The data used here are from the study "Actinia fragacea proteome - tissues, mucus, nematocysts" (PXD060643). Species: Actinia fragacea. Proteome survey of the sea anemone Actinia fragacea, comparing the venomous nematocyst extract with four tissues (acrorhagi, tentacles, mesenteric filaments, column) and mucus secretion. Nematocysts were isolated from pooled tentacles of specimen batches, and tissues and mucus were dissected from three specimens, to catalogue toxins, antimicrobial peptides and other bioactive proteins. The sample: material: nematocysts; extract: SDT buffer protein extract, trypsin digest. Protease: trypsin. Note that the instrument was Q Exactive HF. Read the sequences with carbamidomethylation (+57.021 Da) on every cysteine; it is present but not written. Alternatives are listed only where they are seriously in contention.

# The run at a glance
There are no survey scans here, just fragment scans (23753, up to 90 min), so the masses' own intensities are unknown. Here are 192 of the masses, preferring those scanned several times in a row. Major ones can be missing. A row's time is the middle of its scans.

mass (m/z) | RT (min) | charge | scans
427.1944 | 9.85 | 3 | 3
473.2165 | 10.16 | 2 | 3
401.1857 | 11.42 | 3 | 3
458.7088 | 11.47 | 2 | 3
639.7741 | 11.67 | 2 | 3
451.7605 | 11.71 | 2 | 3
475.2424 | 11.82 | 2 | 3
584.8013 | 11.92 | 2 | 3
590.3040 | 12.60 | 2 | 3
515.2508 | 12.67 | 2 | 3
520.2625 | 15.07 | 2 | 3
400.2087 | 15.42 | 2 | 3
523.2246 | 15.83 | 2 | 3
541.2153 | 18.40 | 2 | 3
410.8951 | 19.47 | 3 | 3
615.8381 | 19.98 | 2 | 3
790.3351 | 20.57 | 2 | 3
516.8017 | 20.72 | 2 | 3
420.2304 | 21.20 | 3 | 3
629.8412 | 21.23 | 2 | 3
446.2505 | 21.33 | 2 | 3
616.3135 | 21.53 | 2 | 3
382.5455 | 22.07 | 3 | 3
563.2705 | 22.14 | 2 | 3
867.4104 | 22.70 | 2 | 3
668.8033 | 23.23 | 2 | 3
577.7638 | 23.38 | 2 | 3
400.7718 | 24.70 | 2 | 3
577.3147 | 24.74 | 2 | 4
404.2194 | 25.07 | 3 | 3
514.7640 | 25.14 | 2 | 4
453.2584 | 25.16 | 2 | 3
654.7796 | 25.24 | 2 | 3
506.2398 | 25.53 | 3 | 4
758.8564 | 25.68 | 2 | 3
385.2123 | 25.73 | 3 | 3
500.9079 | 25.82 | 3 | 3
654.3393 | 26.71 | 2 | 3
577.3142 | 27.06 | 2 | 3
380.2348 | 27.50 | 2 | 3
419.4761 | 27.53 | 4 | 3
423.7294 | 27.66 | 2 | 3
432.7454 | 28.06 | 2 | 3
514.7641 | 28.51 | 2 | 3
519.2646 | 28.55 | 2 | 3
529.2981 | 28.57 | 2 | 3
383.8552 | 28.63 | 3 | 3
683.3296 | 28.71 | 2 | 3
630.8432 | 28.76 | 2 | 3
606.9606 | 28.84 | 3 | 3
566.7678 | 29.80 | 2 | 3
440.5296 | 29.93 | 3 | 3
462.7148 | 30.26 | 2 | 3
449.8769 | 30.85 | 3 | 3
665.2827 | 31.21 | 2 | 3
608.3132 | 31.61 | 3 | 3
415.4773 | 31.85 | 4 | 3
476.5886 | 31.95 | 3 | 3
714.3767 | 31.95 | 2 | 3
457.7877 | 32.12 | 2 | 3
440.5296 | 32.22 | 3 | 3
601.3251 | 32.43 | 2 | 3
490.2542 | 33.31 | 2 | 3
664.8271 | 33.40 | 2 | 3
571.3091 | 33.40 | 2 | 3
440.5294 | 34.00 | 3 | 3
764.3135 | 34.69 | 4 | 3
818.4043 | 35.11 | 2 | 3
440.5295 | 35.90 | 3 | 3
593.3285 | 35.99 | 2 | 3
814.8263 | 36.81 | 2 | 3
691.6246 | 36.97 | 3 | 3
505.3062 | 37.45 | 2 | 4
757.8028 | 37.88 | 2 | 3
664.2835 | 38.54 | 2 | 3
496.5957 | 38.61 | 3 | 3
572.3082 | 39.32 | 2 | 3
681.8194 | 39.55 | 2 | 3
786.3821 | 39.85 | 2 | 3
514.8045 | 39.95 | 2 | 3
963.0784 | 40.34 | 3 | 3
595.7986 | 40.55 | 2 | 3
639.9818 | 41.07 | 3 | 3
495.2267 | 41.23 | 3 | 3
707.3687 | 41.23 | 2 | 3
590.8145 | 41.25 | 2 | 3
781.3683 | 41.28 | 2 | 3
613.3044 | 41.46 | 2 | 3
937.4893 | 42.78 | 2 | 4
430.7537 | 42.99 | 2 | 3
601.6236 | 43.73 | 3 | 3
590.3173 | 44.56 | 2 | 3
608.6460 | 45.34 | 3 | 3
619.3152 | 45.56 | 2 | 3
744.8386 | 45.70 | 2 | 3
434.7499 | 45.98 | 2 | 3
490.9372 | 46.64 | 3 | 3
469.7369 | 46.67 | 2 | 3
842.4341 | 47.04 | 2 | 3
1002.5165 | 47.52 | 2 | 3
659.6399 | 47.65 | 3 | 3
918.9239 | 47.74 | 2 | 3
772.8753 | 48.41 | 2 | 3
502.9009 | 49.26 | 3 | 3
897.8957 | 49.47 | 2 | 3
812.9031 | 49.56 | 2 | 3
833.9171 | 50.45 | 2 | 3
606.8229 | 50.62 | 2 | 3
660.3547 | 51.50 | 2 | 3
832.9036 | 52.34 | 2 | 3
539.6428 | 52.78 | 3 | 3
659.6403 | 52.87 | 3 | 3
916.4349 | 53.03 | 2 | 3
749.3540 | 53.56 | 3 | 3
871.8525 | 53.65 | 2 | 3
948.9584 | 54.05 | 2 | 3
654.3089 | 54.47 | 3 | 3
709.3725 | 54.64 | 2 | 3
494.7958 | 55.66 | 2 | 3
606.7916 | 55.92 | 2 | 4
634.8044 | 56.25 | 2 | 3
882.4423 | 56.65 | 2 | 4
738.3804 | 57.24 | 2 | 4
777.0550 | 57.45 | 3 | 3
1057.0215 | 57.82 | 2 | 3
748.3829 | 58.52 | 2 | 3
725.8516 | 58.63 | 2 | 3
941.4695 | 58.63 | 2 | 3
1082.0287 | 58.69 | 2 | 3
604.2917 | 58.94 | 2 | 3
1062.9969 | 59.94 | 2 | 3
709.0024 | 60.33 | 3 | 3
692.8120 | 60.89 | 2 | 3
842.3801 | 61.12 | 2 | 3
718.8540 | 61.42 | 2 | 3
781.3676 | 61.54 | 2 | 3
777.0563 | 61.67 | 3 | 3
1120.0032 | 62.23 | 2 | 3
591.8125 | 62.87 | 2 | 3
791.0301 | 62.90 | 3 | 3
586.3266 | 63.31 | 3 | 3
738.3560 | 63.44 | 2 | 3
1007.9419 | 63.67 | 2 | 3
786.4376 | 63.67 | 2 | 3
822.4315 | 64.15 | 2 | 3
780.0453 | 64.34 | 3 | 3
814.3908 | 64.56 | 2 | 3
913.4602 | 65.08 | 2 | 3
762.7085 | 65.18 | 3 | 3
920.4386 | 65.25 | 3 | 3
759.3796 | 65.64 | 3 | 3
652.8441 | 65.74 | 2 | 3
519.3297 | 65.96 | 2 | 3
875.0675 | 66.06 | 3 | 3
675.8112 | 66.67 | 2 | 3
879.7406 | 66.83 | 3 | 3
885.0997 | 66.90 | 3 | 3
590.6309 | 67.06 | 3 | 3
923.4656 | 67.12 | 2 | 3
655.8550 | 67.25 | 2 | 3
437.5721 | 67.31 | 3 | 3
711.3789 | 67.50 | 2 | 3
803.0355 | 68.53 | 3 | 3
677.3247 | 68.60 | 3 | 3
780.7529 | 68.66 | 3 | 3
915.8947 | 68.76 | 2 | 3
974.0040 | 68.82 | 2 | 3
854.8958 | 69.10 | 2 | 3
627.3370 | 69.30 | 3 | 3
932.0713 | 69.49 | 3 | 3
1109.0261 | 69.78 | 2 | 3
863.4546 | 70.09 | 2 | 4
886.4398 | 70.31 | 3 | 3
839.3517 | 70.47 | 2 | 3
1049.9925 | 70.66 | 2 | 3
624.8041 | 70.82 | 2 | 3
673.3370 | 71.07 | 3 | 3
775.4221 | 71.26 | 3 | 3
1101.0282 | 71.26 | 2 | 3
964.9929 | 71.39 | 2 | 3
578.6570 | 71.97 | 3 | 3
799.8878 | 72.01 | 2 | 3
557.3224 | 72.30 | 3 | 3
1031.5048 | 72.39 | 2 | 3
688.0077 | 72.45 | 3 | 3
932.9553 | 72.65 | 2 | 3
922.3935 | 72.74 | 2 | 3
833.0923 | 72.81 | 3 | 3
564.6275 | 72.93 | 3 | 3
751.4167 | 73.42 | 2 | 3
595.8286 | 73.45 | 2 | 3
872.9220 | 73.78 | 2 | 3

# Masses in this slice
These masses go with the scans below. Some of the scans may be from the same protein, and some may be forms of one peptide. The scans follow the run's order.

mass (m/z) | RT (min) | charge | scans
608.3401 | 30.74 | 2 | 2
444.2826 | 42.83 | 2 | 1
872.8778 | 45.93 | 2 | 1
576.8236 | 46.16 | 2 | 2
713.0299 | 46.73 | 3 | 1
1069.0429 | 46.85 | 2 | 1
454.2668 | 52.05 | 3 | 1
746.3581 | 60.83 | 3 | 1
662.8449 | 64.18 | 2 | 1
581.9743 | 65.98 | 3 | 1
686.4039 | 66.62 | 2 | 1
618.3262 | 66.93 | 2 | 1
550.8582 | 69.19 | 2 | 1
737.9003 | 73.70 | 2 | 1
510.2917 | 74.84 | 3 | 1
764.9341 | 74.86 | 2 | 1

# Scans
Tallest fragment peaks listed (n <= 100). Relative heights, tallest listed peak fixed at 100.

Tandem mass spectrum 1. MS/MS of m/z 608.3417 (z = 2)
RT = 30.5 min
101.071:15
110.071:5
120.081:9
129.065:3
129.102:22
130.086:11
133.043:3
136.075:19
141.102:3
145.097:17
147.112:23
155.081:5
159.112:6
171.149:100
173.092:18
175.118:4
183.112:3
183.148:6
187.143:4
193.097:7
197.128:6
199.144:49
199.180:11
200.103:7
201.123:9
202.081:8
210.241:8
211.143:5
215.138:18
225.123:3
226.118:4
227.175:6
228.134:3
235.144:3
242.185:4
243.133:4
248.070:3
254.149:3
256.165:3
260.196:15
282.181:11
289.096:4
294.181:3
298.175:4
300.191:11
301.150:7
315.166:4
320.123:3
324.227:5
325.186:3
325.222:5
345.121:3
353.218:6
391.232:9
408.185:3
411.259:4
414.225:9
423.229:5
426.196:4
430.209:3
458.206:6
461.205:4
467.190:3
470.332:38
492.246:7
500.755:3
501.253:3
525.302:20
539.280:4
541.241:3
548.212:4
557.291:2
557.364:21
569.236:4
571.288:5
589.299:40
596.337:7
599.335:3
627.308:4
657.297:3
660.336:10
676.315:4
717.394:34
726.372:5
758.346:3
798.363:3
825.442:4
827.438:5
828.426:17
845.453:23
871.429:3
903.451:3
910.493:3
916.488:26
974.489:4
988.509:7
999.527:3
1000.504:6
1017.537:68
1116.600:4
Peak identities:
147.112 → y1
260.196 → y2
470.332 → y4
557.364 → y5
717.394 → y6
845.453 → y7
423.229 → y7++
916.488 → y8
1017.537 → y9
1116.600 → y10
199.144 → b2
300.191 → b3
129.102 → y1-H2O
130.086 → y1-NH3
242.185 → y2-H2O
827.438 → y7-H2O
828.426 → y7-NH3
414.225 → y7-H2O++
999.527 → y9-H2O
1000.504 → y9-NH3
500.755 → y9-NH3++
282.181 → b3-H2O
353.218 → b4-H2O
171.149 → a2
599.335 → parent-H2O++
145.097 → int. TA-CO
155.081 → int. TA-H2O
173.092 → int. TA
183.112 → int. VT-H2O
183.148 → int. PI-CO
199.180 → int. II-CO
200.103 → int. AQ
201.123 → int. VT
211.143 → int. PI
227.175 → int. II
248.070 → int. CS
289.096 → int. QC
298.175 → int. SPI
301.150 → int. TAQ
324.227 → int. PII
345.121 → int. CSP
411.259 → int. SPII
458.206 → int. CSPI
101.071 → Imm-Q
133.043 → Imm-C(cam)
501.253 → y9-NH3++ isotope
Candidates, best first:
1) VVTAQCSPIIK, probability 99%
Source protein: LOW QUALITY PROTEIN: transforming growth factor-beta-induced protein ig-h3-like (LOC116308386, A0A6P8JA81, Actinia tenebrosa)

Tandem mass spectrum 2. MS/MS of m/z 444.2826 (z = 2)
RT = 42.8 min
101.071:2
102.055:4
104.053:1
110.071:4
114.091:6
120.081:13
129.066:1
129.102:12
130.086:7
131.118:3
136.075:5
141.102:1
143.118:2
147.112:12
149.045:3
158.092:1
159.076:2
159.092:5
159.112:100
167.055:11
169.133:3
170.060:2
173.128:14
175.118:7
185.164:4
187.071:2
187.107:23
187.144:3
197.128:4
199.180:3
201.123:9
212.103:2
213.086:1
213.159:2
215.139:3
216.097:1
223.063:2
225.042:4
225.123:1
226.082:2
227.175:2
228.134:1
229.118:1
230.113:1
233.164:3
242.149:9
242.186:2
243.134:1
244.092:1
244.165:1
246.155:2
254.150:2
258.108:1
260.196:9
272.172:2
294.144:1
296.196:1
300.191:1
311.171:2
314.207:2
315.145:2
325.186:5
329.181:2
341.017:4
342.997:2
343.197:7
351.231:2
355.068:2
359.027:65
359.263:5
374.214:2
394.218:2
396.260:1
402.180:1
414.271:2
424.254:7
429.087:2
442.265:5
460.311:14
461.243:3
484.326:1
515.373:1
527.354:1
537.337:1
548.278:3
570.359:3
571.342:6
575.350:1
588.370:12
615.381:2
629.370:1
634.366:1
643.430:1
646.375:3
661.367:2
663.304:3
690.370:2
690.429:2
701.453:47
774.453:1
Peak identities:
147.112 → y1
260.196 → y2
588.370 → y5
701.453 → y6
351.231 → y6++
187.107 → b2
300.191 → b3
129.102 → y1-H2O
130.086 → y1-NH3
242.186 → y2-H2O
314.207 → y3-NH3
570.359 → y5-H2O
571.342 → y5-NH3
159.112 → a2
311.171 → int. EKA-H2O
329.181 → int. EKA
442.265 → int. IEKA
102.055 → Imm-E
Candidates, best first:
1) SVIEKAIK, probability 25%
Source protein: ATP-dependent (S)-NAD(P)H-hydrate dehydratase (LOC116304332, A0A6P8ISN3, Actinia tenebrosa), if the peptide is right

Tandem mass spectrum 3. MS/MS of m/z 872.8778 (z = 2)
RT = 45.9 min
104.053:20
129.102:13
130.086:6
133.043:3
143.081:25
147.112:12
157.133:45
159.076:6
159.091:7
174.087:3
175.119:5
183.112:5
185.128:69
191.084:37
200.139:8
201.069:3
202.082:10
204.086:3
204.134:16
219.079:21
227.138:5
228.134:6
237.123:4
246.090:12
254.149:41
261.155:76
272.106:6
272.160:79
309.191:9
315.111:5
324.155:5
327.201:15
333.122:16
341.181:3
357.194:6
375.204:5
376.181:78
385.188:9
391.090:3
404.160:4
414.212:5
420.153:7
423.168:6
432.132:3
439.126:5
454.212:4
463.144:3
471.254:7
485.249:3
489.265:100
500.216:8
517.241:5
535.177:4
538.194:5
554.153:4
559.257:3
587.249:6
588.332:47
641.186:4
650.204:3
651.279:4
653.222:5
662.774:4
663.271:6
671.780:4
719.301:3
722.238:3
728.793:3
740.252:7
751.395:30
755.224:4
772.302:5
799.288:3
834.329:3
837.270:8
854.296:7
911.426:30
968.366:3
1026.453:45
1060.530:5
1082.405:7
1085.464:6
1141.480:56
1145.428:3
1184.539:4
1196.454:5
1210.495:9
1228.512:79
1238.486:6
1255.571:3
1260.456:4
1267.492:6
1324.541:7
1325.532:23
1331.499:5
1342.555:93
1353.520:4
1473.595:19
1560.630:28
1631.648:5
Peak identities: no ion series assigned
Candidates, best first: no peptide assigned

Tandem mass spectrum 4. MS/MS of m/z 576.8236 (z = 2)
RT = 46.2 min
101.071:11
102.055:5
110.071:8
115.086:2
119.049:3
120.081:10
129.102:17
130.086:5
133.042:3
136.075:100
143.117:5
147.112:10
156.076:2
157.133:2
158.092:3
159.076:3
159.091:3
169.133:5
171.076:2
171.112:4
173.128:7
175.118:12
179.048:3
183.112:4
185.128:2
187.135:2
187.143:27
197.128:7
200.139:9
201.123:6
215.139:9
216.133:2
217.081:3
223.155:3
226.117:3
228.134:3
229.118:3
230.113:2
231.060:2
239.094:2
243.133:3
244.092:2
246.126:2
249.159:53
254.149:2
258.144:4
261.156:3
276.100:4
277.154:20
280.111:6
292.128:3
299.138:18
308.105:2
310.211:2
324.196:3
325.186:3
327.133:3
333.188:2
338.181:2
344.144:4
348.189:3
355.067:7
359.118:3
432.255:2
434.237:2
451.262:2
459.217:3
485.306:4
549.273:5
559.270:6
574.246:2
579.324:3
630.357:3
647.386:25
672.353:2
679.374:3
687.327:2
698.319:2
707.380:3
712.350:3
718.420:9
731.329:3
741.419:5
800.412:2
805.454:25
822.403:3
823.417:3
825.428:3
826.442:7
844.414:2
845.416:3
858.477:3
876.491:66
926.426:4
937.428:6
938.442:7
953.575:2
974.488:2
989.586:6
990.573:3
Peak identities:
175.118 → y1
338.181 → y2
451.262 → y3
647.386 → y5
324.196 → y5++
718.420 → y6
805.454 → y7
876.491 → y8
277.154 → b2
348.189 → b3
158.092 → y1-NH3
434.237 → y3-NH3
630.357 → y5-NH3
858.477 → y8-H2O
249.159 → a2
157.133 → int. LA-CO
159.076 → int. AS
169.133 → int. PV-CO
185.128 → int. LA
197.128 → int. PV
230.113 → int. ASA
310.211 → int. PVL
136.075 → Imm-Y
Candidates, best first:
1) YLASAPVLYR, probability 99%
Source protein: Choline transporter-like protein (LOC116308009, A0A6P8J2K5, Actinia tenebrosa)

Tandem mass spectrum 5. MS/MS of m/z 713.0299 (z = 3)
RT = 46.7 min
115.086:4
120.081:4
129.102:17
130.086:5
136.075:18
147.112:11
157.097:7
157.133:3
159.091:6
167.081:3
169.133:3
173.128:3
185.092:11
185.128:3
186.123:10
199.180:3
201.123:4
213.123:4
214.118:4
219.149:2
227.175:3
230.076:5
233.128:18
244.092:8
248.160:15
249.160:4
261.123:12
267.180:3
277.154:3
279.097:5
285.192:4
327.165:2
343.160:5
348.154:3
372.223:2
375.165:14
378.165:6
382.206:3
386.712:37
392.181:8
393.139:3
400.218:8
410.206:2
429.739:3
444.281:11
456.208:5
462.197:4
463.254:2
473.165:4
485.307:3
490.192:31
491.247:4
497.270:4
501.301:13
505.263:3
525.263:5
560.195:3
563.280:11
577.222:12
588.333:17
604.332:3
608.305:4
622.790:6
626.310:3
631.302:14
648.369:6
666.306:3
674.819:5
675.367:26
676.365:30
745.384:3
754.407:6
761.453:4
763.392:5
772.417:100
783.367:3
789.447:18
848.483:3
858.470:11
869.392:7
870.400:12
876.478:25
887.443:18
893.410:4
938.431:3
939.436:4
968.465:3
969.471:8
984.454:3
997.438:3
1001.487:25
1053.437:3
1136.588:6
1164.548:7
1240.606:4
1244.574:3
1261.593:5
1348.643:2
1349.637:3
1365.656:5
Peak identities:
147.112 → y1
248.160 → y2
444.281 → y4
501.301 → y5
588.333 → y6
675.367 → y7
772.417 → y8
386.712 → y8++
887.443 → y9
1001.487 → y10
1164.548 → y11
1261.593 → y12
631.302 → y12++
1348.643 → y13
674.819 → y13++
186.123 → b2
285.192 → b3
400.218 → b4
563.280 → b5
676.365 → b6
789.447 → b7
876.478 → b8
1136.588 → b10
1365.656 → b12
129.102 → y1-H2O
130.086 → y1-NH3
754.407 → y8-H2O
984.454 → y10-NH3
1244.574 → y12-NH3
622.790 → y12-NH3++
666.306 → y13-NH3++
267.180 → b3-H2O
382.206 → b4-H2O
858.470 → b8-H2O
429.739 → b8-H2O++
372.223 → a4
648.369 → a6
761.453 → a7
848.483 → a8
157.097 → int. SP-CO
167.081 → int. SP-H2O
173.128 → int. LS-CO
185.092 → int. SP
199.180 → int. IL-CO
201.123 → int. LS
227.175 → int. IL
230.076 → int. ND
233.128 → int. PY-CO
249.160 → int. YI-CO
261.123 → int. PY
277.154 → int. YI
279.097 → int. DY
348.154 → int. SPY
375.165 → int. PYN
378.165 → int. VDY
392.181 → int. DYI
393.139 → int. YND
462.197 → int. SPYN
490.192 → int. PYND
491.247 → int. VDYI
505.263 → int. DYIL
525.263 → int. PSSGPV
136.075 → Imm-Y
1349.637 → y13 isotope
Candidates, best first:
1) GKVDYILSPYNDPSSGPVTK, probability 75%

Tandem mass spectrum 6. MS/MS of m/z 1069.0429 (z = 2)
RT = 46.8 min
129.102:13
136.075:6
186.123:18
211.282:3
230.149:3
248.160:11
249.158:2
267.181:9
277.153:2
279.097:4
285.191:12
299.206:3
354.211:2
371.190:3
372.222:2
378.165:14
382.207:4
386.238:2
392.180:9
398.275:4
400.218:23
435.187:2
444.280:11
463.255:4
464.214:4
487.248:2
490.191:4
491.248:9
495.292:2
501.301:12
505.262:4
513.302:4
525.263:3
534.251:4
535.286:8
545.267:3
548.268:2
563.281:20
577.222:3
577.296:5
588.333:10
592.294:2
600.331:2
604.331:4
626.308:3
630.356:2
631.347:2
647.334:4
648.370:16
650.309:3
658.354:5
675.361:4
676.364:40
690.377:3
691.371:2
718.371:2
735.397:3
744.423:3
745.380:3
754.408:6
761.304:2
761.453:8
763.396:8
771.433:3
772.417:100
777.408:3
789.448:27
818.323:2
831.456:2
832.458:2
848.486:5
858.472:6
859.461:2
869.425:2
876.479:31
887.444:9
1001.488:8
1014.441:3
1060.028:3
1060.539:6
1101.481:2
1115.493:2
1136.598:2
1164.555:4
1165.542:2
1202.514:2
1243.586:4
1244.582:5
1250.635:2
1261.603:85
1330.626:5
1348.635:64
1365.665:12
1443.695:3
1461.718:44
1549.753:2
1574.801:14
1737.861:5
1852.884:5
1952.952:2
Peak identities:
248.160 → y2
444.280 → y4
501.301 → y5
588.333 → y6
675.361 → y7
772.417 → y8
887.444 → y9
1001.488 → y10
1164.555 → y11
1261.603 → y12
1348.635 → y13
1461.718 → y14
1574.801 → y15
1737.861 → y16
1852.884 → y17
186.123 → b2
285.191 → b3
400.218 → b4
563.281 → b5
676.364 → b6
789.448 → b7
876.479 → b8
1136.598 → b10
1250.635 → b11
1365.665 → b12
1549.753 → b14
129.102 → y1-H2O
230.149 → y2-H2O
754.408 → y8-H2O
1243.586 → y12-H2O
1244.582 → y12-NH3
1330.626 → y13-H2O
1443.695 → y14-H2O
267.181 → b3-H2O
382.207 → b4-H2O
545.267 → b5-H2O
658.354 → b6-H2O
771.433 → b7-H2O
858.472 → b8-H2O
859.461 → b8-NH3
372.222 → a4
535.286 → a5
648.370 → a6
761.453 → a7
848.486 → a8
1060.028 → parent-H2O++
249.158 → int. YI-CO
277.153 → int. YI
279.097 → int. DY
378.165 → int. VDY
392.180 → int. DYI
490.191 → int. PYND
491.248 → int. VDYI
505.262 → int. DYIL
525.263 → int. PSSGPV
136.075 → Imm-Y
1060.539 → parent-H2O++ isotope
Candidates, best first:
1) GKVDYILSPYNDPSSGPVTK, probability 75%

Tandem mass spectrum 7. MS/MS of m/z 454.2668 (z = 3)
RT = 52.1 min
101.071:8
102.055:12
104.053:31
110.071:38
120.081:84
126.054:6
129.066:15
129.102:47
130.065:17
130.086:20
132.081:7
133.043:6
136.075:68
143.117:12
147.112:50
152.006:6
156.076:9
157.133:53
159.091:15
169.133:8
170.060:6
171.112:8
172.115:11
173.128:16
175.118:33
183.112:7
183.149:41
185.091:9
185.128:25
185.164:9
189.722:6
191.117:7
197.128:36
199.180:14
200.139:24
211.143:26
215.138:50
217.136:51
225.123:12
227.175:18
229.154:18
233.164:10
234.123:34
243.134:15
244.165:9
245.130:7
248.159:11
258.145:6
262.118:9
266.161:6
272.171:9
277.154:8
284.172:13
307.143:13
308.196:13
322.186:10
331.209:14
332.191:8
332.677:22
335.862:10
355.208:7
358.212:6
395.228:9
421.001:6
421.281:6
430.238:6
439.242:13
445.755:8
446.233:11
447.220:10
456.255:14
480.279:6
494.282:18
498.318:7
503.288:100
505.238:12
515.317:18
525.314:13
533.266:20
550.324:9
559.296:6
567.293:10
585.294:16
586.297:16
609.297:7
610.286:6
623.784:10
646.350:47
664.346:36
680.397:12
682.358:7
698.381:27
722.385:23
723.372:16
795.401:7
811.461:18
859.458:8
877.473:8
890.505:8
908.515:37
Peak identities:
147.112 → y1
284.172 → y2
355.208 → y3
456.255 → y4
585.294 → y5
698.381 → y6
811.461 → y7
908.515 → y8
503.288 → y9++
335.862 → y9+++
243.134 → b2
550.324 → b5
129.102 → y1-H2O
130.086 → y1-NH3
266.161 → y2-H2O
567.293 → y5-H2O
890.505 → y8-H2O
445.755 → y8-H2O++
494.282 → y9-H2O++
225.123 → b2-H2O
102.055 → a1
215.138 → a2
308.196 → int. IPP
421.281 → int. IIPP
110.071 → Imm-H
Candidates, best first:
1) EIIPPLLETAHK, probability 99%
Source protein: ATP-dependent (S)-NAD(P)H-hydrate dehydratase (LOC116304332, A0A6P8ISN3, Actinia tenebrosa)

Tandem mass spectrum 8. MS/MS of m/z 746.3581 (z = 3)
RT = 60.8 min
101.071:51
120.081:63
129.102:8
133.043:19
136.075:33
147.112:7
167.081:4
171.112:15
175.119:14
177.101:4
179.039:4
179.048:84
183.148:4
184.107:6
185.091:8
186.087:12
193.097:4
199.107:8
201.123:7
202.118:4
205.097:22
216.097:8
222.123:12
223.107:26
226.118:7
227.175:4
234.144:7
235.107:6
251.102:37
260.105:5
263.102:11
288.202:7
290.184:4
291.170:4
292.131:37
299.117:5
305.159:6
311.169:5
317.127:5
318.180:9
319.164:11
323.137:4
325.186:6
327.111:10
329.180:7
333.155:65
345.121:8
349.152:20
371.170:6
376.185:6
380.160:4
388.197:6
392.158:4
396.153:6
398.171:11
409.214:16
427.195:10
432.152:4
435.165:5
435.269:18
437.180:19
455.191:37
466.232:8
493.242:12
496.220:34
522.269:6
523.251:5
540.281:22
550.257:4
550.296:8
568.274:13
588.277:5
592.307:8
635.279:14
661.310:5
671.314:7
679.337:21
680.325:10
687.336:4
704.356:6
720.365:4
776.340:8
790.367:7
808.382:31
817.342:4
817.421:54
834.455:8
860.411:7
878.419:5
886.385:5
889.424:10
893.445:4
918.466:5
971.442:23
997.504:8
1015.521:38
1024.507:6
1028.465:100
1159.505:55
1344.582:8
Peak identities:
147.112 → y1
234.144 → y2
493.242 → y4
592.307 → y5
720.365 → y6
817.421 → y7
409.214 → y7++
918.466 → y8
1015.521 → y9
588.277 → y10++
680.325 → y12++
263.102 → b2
376.185 → b3
704.356 → b6
878.419 → b8
129.102 → y1-H2O
997.504 → y9-H2O
671.314 → y12-H2O++
687.336 → b6-NH3
860.411 → b8-H2O
235.107 → a2
101.071 → Imm-Q
120.081 → Imm-F
133.043 → Imm-C(cam)
Candidates, best first:
1) FDISQLSSPSCPTPQVCVSK, probability 99%
Source protein: Choline transporter-like protein (LOC116308009, A0A6P8J2K5, Actinia tenebrosa)

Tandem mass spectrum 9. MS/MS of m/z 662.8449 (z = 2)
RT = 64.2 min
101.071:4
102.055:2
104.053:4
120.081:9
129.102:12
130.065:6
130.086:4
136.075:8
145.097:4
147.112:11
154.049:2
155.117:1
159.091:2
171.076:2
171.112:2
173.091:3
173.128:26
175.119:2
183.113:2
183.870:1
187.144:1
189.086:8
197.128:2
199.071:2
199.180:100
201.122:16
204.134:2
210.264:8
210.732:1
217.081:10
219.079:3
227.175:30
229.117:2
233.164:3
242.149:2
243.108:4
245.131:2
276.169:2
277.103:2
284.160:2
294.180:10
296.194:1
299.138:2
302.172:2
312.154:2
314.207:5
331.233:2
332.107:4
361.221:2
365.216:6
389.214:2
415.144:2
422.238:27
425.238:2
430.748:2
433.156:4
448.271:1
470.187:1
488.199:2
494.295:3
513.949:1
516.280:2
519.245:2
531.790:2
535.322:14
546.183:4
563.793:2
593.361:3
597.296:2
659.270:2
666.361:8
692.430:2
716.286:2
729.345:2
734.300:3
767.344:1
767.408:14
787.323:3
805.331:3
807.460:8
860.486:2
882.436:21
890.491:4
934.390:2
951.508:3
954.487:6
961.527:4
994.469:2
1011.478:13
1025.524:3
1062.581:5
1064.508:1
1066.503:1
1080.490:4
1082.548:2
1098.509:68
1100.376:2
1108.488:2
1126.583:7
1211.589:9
Peak identities:
147.112 → y1
294.180 → y2
365.216 → y3
422.238 → y4
535.322 → y5
666.361 → y6
767.408 → y7
882.436 → y8
1011.478 → y9
1098.509 → y10
1211.589 → y11
227.175 → b2
314.207 → b3
129.102 → y1-H2O
130.086 → y1-NH3
276.169 → y2-H2O
1080.490 → y10-H2O
597.296 → y11-H2O++
296.194 → b3-H2O
425.238 → b4-H2O
199.180 → a2
171.112 → int. LG
173.128 → int. LS-CO
183.113 → int. LS-H2O
189.086 → int. SE-CO
199.071 → int. SE-H2O
201.122 → int. LS
217.081 → int. SE
242.149 → int. LGA
245.131 → int. ML
332.107 → int. SED
389.214 → int. LGAF
433.156 → int. SEDT
102.055 → Imm-E
104.053 → Imm-M
120.081 → Imm-F
Candidates, best first:
1) LLSEDTMLGAFK, probability 99%
Source protein: Glycylpeptide N-tetradecanoyltransferase (LOC116296963, A0A6P8I0A3, Actinia tenebrosa)

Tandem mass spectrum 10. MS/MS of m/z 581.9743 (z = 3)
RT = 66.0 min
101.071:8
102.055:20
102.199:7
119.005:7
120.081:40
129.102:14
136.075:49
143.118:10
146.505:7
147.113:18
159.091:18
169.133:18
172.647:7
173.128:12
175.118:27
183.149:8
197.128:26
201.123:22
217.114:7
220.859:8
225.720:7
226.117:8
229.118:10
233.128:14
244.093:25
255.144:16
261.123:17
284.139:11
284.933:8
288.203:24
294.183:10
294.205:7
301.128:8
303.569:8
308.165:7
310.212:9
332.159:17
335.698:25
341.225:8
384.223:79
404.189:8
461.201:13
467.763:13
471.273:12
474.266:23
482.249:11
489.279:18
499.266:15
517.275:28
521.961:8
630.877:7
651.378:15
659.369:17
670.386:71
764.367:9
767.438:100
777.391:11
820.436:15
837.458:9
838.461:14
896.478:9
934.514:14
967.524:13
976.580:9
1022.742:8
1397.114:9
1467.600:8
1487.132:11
Peak identities: no ion series assigned
Candidates, best first: none found

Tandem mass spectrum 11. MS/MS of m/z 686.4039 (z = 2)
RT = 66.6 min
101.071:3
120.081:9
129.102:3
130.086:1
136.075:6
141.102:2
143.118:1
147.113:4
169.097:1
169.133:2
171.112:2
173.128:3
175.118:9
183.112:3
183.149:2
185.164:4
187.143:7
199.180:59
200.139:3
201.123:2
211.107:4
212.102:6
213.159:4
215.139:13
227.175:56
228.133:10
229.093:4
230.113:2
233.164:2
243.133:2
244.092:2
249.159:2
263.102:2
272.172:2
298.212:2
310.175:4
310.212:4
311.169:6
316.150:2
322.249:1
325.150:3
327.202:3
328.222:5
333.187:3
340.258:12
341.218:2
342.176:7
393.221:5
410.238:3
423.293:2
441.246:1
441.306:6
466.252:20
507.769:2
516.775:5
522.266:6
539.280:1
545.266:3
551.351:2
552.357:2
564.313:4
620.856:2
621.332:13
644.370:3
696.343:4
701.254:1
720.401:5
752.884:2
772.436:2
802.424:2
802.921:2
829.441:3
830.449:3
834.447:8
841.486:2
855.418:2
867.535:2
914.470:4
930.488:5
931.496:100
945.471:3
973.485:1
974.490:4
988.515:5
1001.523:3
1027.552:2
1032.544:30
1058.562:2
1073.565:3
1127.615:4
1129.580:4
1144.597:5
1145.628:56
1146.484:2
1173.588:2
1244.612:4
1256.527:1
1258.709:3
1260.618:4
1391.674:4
Peak identities:
175.118 → y1
393.221 → y3
522.266 → y4
621.332 → y5
720.401 → y6
834.447 → y7
931.496 → y8
466.252 → y8++
1032.544 → y9
516.775 → y9++
1145.628 → y10
1258.709 → y11
227.175 → b2
340.258 → b3
441.306 → b4
914.470 → y8-NH3
507.769 → y9-H2O++
1127.615 → y10-H2O
564.313 → y10-H2O++
620.856 → y11-H2O++
322.249 → b3-H2O
423.293 → b4-H2O
199.180 → a2
187.143 → int. LT-CO
212.102 → int. PN
215.139 → int. LT
310.212 → int. ILT-H2O
311.169 → int. PNV
328.222 → int. ILT
410.238 → int. PNVV
539.280 → int. PNVVE
120.081 → Imm-F
Candidates, best first:
1) IILTPNVVEFAR, probability 99%
Source protein: ATP-dependent (S)-NAD(P)H-hydrate dehydratase (LOC116304332, A0A6P8ISN3, Actinia tenebrosa)

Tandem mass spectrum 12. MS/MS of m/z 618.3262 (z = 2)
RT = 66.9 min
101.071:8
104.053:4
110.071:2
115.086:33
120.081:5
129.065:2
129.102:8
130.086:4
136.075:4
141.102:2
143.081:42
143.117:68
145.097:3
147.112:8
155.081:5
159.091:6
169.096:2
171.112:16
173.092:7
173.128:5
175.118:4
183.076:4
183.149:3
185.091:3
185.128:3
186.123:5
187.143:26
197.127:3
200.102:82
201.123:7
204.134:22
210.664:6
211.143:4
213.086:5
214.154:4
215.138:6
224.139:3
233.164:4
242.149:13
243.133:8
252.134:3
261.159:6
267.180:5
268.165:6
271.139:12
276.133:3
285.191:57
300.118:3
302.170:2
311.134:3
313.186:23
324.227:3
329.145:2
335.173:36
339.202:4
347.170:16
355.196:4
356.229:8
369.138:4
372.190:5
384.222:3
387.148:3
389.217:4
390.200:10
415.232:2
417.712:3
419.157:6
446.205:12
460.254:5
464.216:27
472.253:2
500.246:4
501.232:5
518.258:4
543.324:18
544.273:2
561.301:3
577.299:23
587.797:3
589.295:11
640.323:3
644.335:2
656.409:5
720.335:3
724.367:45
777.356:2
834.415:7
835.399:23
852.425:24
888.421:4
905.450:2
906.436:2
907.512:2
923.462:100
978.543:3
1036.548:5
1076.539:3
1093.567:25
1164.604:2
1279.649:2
Peak identities:
147.112 → y1
204.134 → y2
335.173 → y3
464.216 → y4
577.299 → y5
724.367 → y6
852.425 → y7
923.462 → y8
1036.548 → y9
1093.567 → y10
1164.604 → y11
143.081 → b2
200.102 → b3
313.186 → b4
384.222 → b5
129.102 → y1-H2O
130.086 → y1-NH3
186.123 → y2-H2O
446.205 → y4-H2O
834.415 → y7-H2O
835.399 → y7-NH3
417.712 → y7-H2O++
905.450 → y8-H2O
906.436 → y8-NH3
1076.539 → y10-NH3
115.086 → a2
285.191 → a4
356.229 → a5
129.065 → int. AG
143.117 → int. GI-CO
171.112 → int. GI
185.128 → int. IA
215.138 → int. LE-CO
233.164 → int. FL-CO
242.149 → int. AGI
243.133 → int. LE
261.159 → int. FL
276.133 → int. QF
347.170 → int. AQF
372.190 → int. FLE-H2O
389.217 → int. QFL
390.200 → int. FLE
460.254 → int. IAQF
518.258 → int. QFLE
101.071 → Imm-Q
104.053 → Imm-M
120.081 → Imm-F
Candidates, best first:
1) AAGIAQFLEMGK, probability 99%
Source protein: LOW QUALITY PROTEIN: transforming growth factor-beta-induced protein ig-h3-like (LOC116308386, A0A6P8JA81, Actinia tenebrosa)

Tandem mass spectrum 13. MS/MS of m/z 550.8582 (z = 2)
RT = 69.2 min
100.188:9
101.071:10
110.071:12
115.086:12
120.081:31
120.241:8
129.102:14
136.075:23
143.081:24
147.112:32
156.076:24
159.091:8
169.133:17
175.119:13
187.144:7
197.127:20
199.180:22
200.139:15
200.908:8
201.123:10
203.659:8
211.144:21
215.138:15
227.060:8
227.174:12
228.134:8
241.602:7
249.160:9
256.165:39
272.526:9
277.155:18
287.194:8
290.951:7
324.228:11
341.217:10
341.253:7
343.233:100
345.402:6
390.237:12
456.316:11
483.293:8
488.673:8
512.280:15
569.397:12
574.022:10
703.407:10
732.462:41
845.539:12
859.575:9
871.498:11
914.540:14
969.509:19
Peak identities:
147.112 → y1
343.233 → y3
456.316 → y4
569.397 → y5
732.462 → y6
845.539 → y7
143.081 → b2
256.165 → b3
129.102 → y1-H2O
115.086 → a2
324.228 → int. LIP
390.237 → int. LIY
136.075 → Imm-Y
Candidates, best first:
1) AALIYLIPVK, probability 99%
Source protein: CSN12-like protein (LOC116303498, A0A6P8IRN4, Actinia tenebrosa)

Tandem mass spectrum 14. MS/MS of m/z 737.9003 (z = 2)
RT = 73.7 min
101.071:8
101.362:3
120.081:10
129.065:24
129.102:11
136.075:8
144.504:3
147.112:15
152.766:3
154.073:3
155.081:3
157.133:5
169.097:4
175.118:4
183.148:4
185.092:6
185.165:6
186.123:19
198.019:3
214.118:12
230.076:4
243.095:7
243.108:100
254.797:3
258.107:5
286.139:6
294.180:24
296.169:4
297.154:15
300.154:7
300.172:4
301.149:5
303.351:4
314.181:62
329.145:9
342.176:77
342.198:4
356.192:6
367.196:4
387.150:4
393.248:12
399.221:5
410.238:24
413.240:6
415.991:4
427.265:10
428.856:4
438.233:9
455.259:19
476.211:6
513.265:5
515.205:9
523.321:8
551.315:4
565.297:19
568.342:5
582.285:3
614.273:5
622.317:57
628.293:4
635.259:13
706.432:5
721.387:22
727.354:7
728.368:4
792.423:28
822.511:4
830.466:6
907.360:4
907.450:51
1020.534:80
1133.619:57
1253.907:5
Peak identities:
147.112 → y1
294.180 → y2
393.248 → y3
565.297 → y5
622.317 → y6
721.387 → y7
792.423 → y8
907.450 → y9
1020.534 → y10
1133.619 → y11
129.065 → b2
243.108 → b3
342.176 → b4
455.259 → b5
568.342 → b6
129.102 → y1-H2O
438.233 → b5-NH3
551.315 → b6-NH3
101.071 → a2
314.181 → a4
427.265 → a5
186.123 → int. NV-CO
214.118 → int. NV
230.076 → int. GGD
286.139 → int. DAV
300.154 → int. LDA
329.145 → int. VGGD
342.198 → int. ILD
399.221 → int. LDAV
413.240 → int. ILDA
120.081 → Imm-F
Candidates, best first:
1) GANVILDAVGGDVFK, probability 99%
Source protein: Quinone oxidoreductase-like protein 2 homolog (LOC116295268, A0A6P8HU21, Actinia tenebrosa)

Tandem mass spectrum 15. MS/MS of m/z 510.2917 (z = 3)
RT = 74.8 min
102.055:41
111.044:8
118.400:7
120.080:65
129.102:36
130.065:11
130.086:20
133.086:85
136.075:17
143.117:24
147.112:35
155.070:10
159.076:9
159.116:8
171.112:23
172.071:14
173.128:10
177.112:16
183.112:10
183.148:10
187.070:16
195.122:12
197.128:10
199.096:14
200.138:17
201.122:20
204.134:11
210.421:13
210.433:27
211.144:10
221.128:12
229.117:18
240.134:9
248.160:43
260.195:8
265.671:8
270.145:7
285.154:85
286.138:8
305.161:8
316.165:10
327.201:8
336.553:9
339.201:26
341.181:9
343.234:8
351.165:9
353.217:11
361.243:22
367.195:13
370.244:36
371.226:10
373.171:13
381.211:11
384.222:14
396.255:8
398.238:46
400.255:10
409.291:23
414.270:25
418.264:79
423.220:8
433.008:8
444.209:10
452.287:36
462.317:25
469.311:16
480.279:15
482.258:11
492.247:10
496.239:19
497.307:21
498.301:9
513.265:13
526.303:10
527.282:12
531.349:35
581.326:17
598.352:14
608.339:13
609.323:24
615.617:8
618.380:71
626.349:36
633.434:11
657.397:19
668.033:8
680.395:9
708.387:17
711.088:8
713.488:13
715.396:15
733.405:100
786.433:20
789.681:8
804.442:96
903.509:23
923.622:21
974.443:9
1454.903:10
Peak identities:
147.112 → y1
248.160 → y2
361.243 → y3
418.264 → y4
531.349 → y5
618.380 → y6
733.405 → y7
804.442 → y8
903.509 → y9
708.387 → y14++
171.112 → b2
285.154 → b3
398.238 → b4
497.307 → b5
626.349 → b6
129.102 → y1-H2O
130.086 → y1-NH3
343.234 → y3-H2O
400.255 → y4-H2O
201.122 → y4-NH3++
715.396 → y7-H2O
786.433 → y8-H2O
381.211 → b4-NH3
480.279 → b5-NH3
608.339 → b6-H2O
609.323 → b6-NH3
143.117 → a2
370.244 → a4
469.311 → a5
598.352 → a6
159.076 → int. AD-CO
172.071 → int. GN
187.070 → int. AD
229.117 → int. VE
286.138 → int. VAD
327.201 → int. NIV
371.226 → int. SLGL
373.171 → int. VADS
384.222 → int. GNIV
102.055 → Imm-E
Candidates, best first:
1) LGNIVEVADSLGLTK, probability 99%
Source protein: LOW QUALITY PROTEIN: transforming growth factor-beta-induced protein ig-h3-like (LOC116308386, A0A6P8JA81, Actinia tenebrosa)

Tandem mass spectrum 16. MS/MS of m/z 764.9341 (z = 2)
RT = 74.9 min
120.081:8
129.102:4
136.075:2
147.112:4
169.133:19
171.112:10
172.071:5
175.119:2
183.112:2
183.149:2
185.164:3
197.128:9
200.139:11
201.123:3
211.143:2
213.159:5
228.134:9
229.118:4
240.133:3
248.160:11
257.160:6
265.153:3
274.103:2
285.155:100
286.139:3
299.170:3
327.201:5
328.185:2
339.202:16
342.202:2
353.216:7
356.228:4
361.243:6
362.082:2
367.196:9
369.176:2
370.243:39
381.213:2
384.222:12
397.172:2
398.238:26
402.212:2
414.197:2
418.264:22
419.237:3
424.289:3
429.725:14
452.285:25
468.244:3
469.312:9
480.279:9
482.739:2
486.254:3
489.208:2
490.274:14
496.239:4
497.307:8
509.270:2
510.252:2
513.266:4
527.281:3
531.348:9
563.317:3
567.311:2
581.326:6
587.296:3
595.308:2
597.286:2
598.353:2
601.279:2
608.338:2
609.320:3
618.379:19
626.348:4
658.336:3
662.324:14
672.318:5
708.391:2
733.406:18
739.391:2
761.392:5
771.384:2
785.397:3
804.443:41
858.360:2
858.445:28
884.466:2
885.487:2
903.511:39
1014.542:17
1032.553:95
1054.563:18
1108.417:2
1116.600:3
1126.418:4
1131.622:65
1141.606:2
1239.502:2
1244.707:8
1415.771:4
Same neutral mass as scan 15, at another charge and at about the same time. Recurring here: that scan's y3, y4, y5, y6, y7, y8, y9 and y14++.
Peak identities:
147.112 → y1
248.160 → y2
361.243 → y3
418.264 → y4
531.348 → y5
618.379 → y6
733.406 → y7
804.443 → y8
903.511 → y9
1032.553 → y10
1131.622 → y11
1244.707 → y12
1415.771 → y14
708.391 → y14++
171.112 → b2
285.155 → b3
398.238 → b4
497.307 → b5
626.348 → b6
129.102 → y1-H2O
1014.542 → y10-H2O
381.213 → b4-NH3
480.279 → b5-NH3
608.338 → b6-H2O
609.320 → b6-NH3
257.160 → a3
370.243 → a4
469.312 → a5
598.353 → a6
172.071 → int. GN
183.112 → int. SL-H2O
185.164 → int. IV-CO
200.139 → int. NI-CO
201.123 → int. SL
213.159 → int. IV
228.134 → int. NI
229.118 → int. VE
274.103 → int. ADS
286.139 → int. VAD
327.201 → int. NIV
328.185 → int. VEV
342.202 → int. IVE
384.222 → int. GNIV
Candidates, best first:
1) LGNIVEVADSLGLTK, probability 99%
Source protein: LOW QUALITY PROTEIN: transforming growth factor-beta-induced protein ig-h3-like (LOC116308386, A0A6P8JA81, Actinia tenebrosa)

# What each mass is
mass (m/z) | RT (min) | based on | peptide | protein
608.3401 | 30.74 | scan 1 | VVTAQCSPIIK | LOW QUALITY PROTEIN: transforming growth factor-beta-induced protein ig-h3-like (A0A6P8JA81)
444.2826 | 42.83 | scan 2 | SVIEKAIK (only a guess) | ATP-dependent (S)-NAD(P)H-hydrate dehydratase (A0A6P8ISN3), if the peptide is right
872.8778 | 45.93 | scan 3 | unlabelled | -
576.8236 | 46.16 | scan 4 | YLASAPVLYR | Choline transporter-like protein (A0A6P8J2K5)
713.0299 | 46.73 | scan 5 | GKVDYILSPYNDPSSGPVTK (uncertain) | -
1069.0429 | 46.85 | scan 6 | GKVDYILSPYNDPSSGPVTK (uncertain) | -
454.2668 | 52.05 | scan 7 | EIIPPLLETAHK | ATP-dependent (S)-NAD(P)H-hydrate dehydratase (A0A6P8ISN3)
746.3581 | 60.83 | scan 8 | FDISQLSSPSCPTPQVCVSK | Choline transporter-like protein (A0A6P8J2K5)
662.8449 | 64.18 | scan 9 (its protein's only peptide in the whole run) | LLSEDTMLGAFK | Glycylpeptide N-tetradecanoyltransferase (A0A6P8I0A3) (rests on one peptide)
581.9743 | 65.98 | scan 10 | unlabelled | -
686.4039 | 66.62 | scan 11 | IILTPNVVEFAR | ATP-dependent (S)-NAD(P)H-hydrate dehydratase (A0A6P8ISN3)
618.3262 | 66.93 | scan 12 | AAGIAQFLEMGK | LOW QUALITY PROTEIN: transforming growth factor-beta-induced protein ig-h3-like (A0A6P8JA81)
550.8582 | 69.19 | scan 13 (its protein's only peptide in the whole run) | AALIYLIPVK | CSN12-like protein (A0A6P8IRN4) (rests on one peptide)
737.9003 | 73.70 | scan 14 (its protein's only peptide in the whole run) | GANVILDAVGGDVFK | Quinone oxidoreductase-like protein 2 homolog (A0A6P8HU21) (rests on one peptide)
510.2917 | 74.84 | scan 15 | LGNIVEVADSLGLTK | LOW QUALITY PROTEIN: transforming growth factor-beta-induced protein ig-h3-like (A0A6P8JA81)
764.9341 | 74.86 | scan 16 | LGNIVEVADSLGLTK | LOW QUALITY PROTEIN: transforming growth factor-beta-induced protein ig-h3-like (A0A6P8JA81)

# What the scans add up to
- Scans 1, 12, 15 and 16: 3 peptides of LOW QUALITY PROTEIN: transforming growth factor-beta-induced protein ig-h3-like (LOC116308386, A0A6P8JA81, Actinia tenebrosa). These scans cover residues 355-369, 376-387 and 419-429 of its 588 residues.
- Scans 4 and 8: 2 peptides of Choline transporter-like protein (LOC116308009, A0A6P8J2K5, Actinia tenebrosa). These scans cover residues 105-124 and 168-177 of its 716 residues.
- Scans 7 and 11: 2 peptides of ATP-dependent (S)-NAD(P)H-hydrate dehydratase (LOC116304332, A0A6P8ISN3, Actinia tenebrosa). These scans cover residues 33-44 and 175-186 of its 332 residues. Scan 2 may belong here too.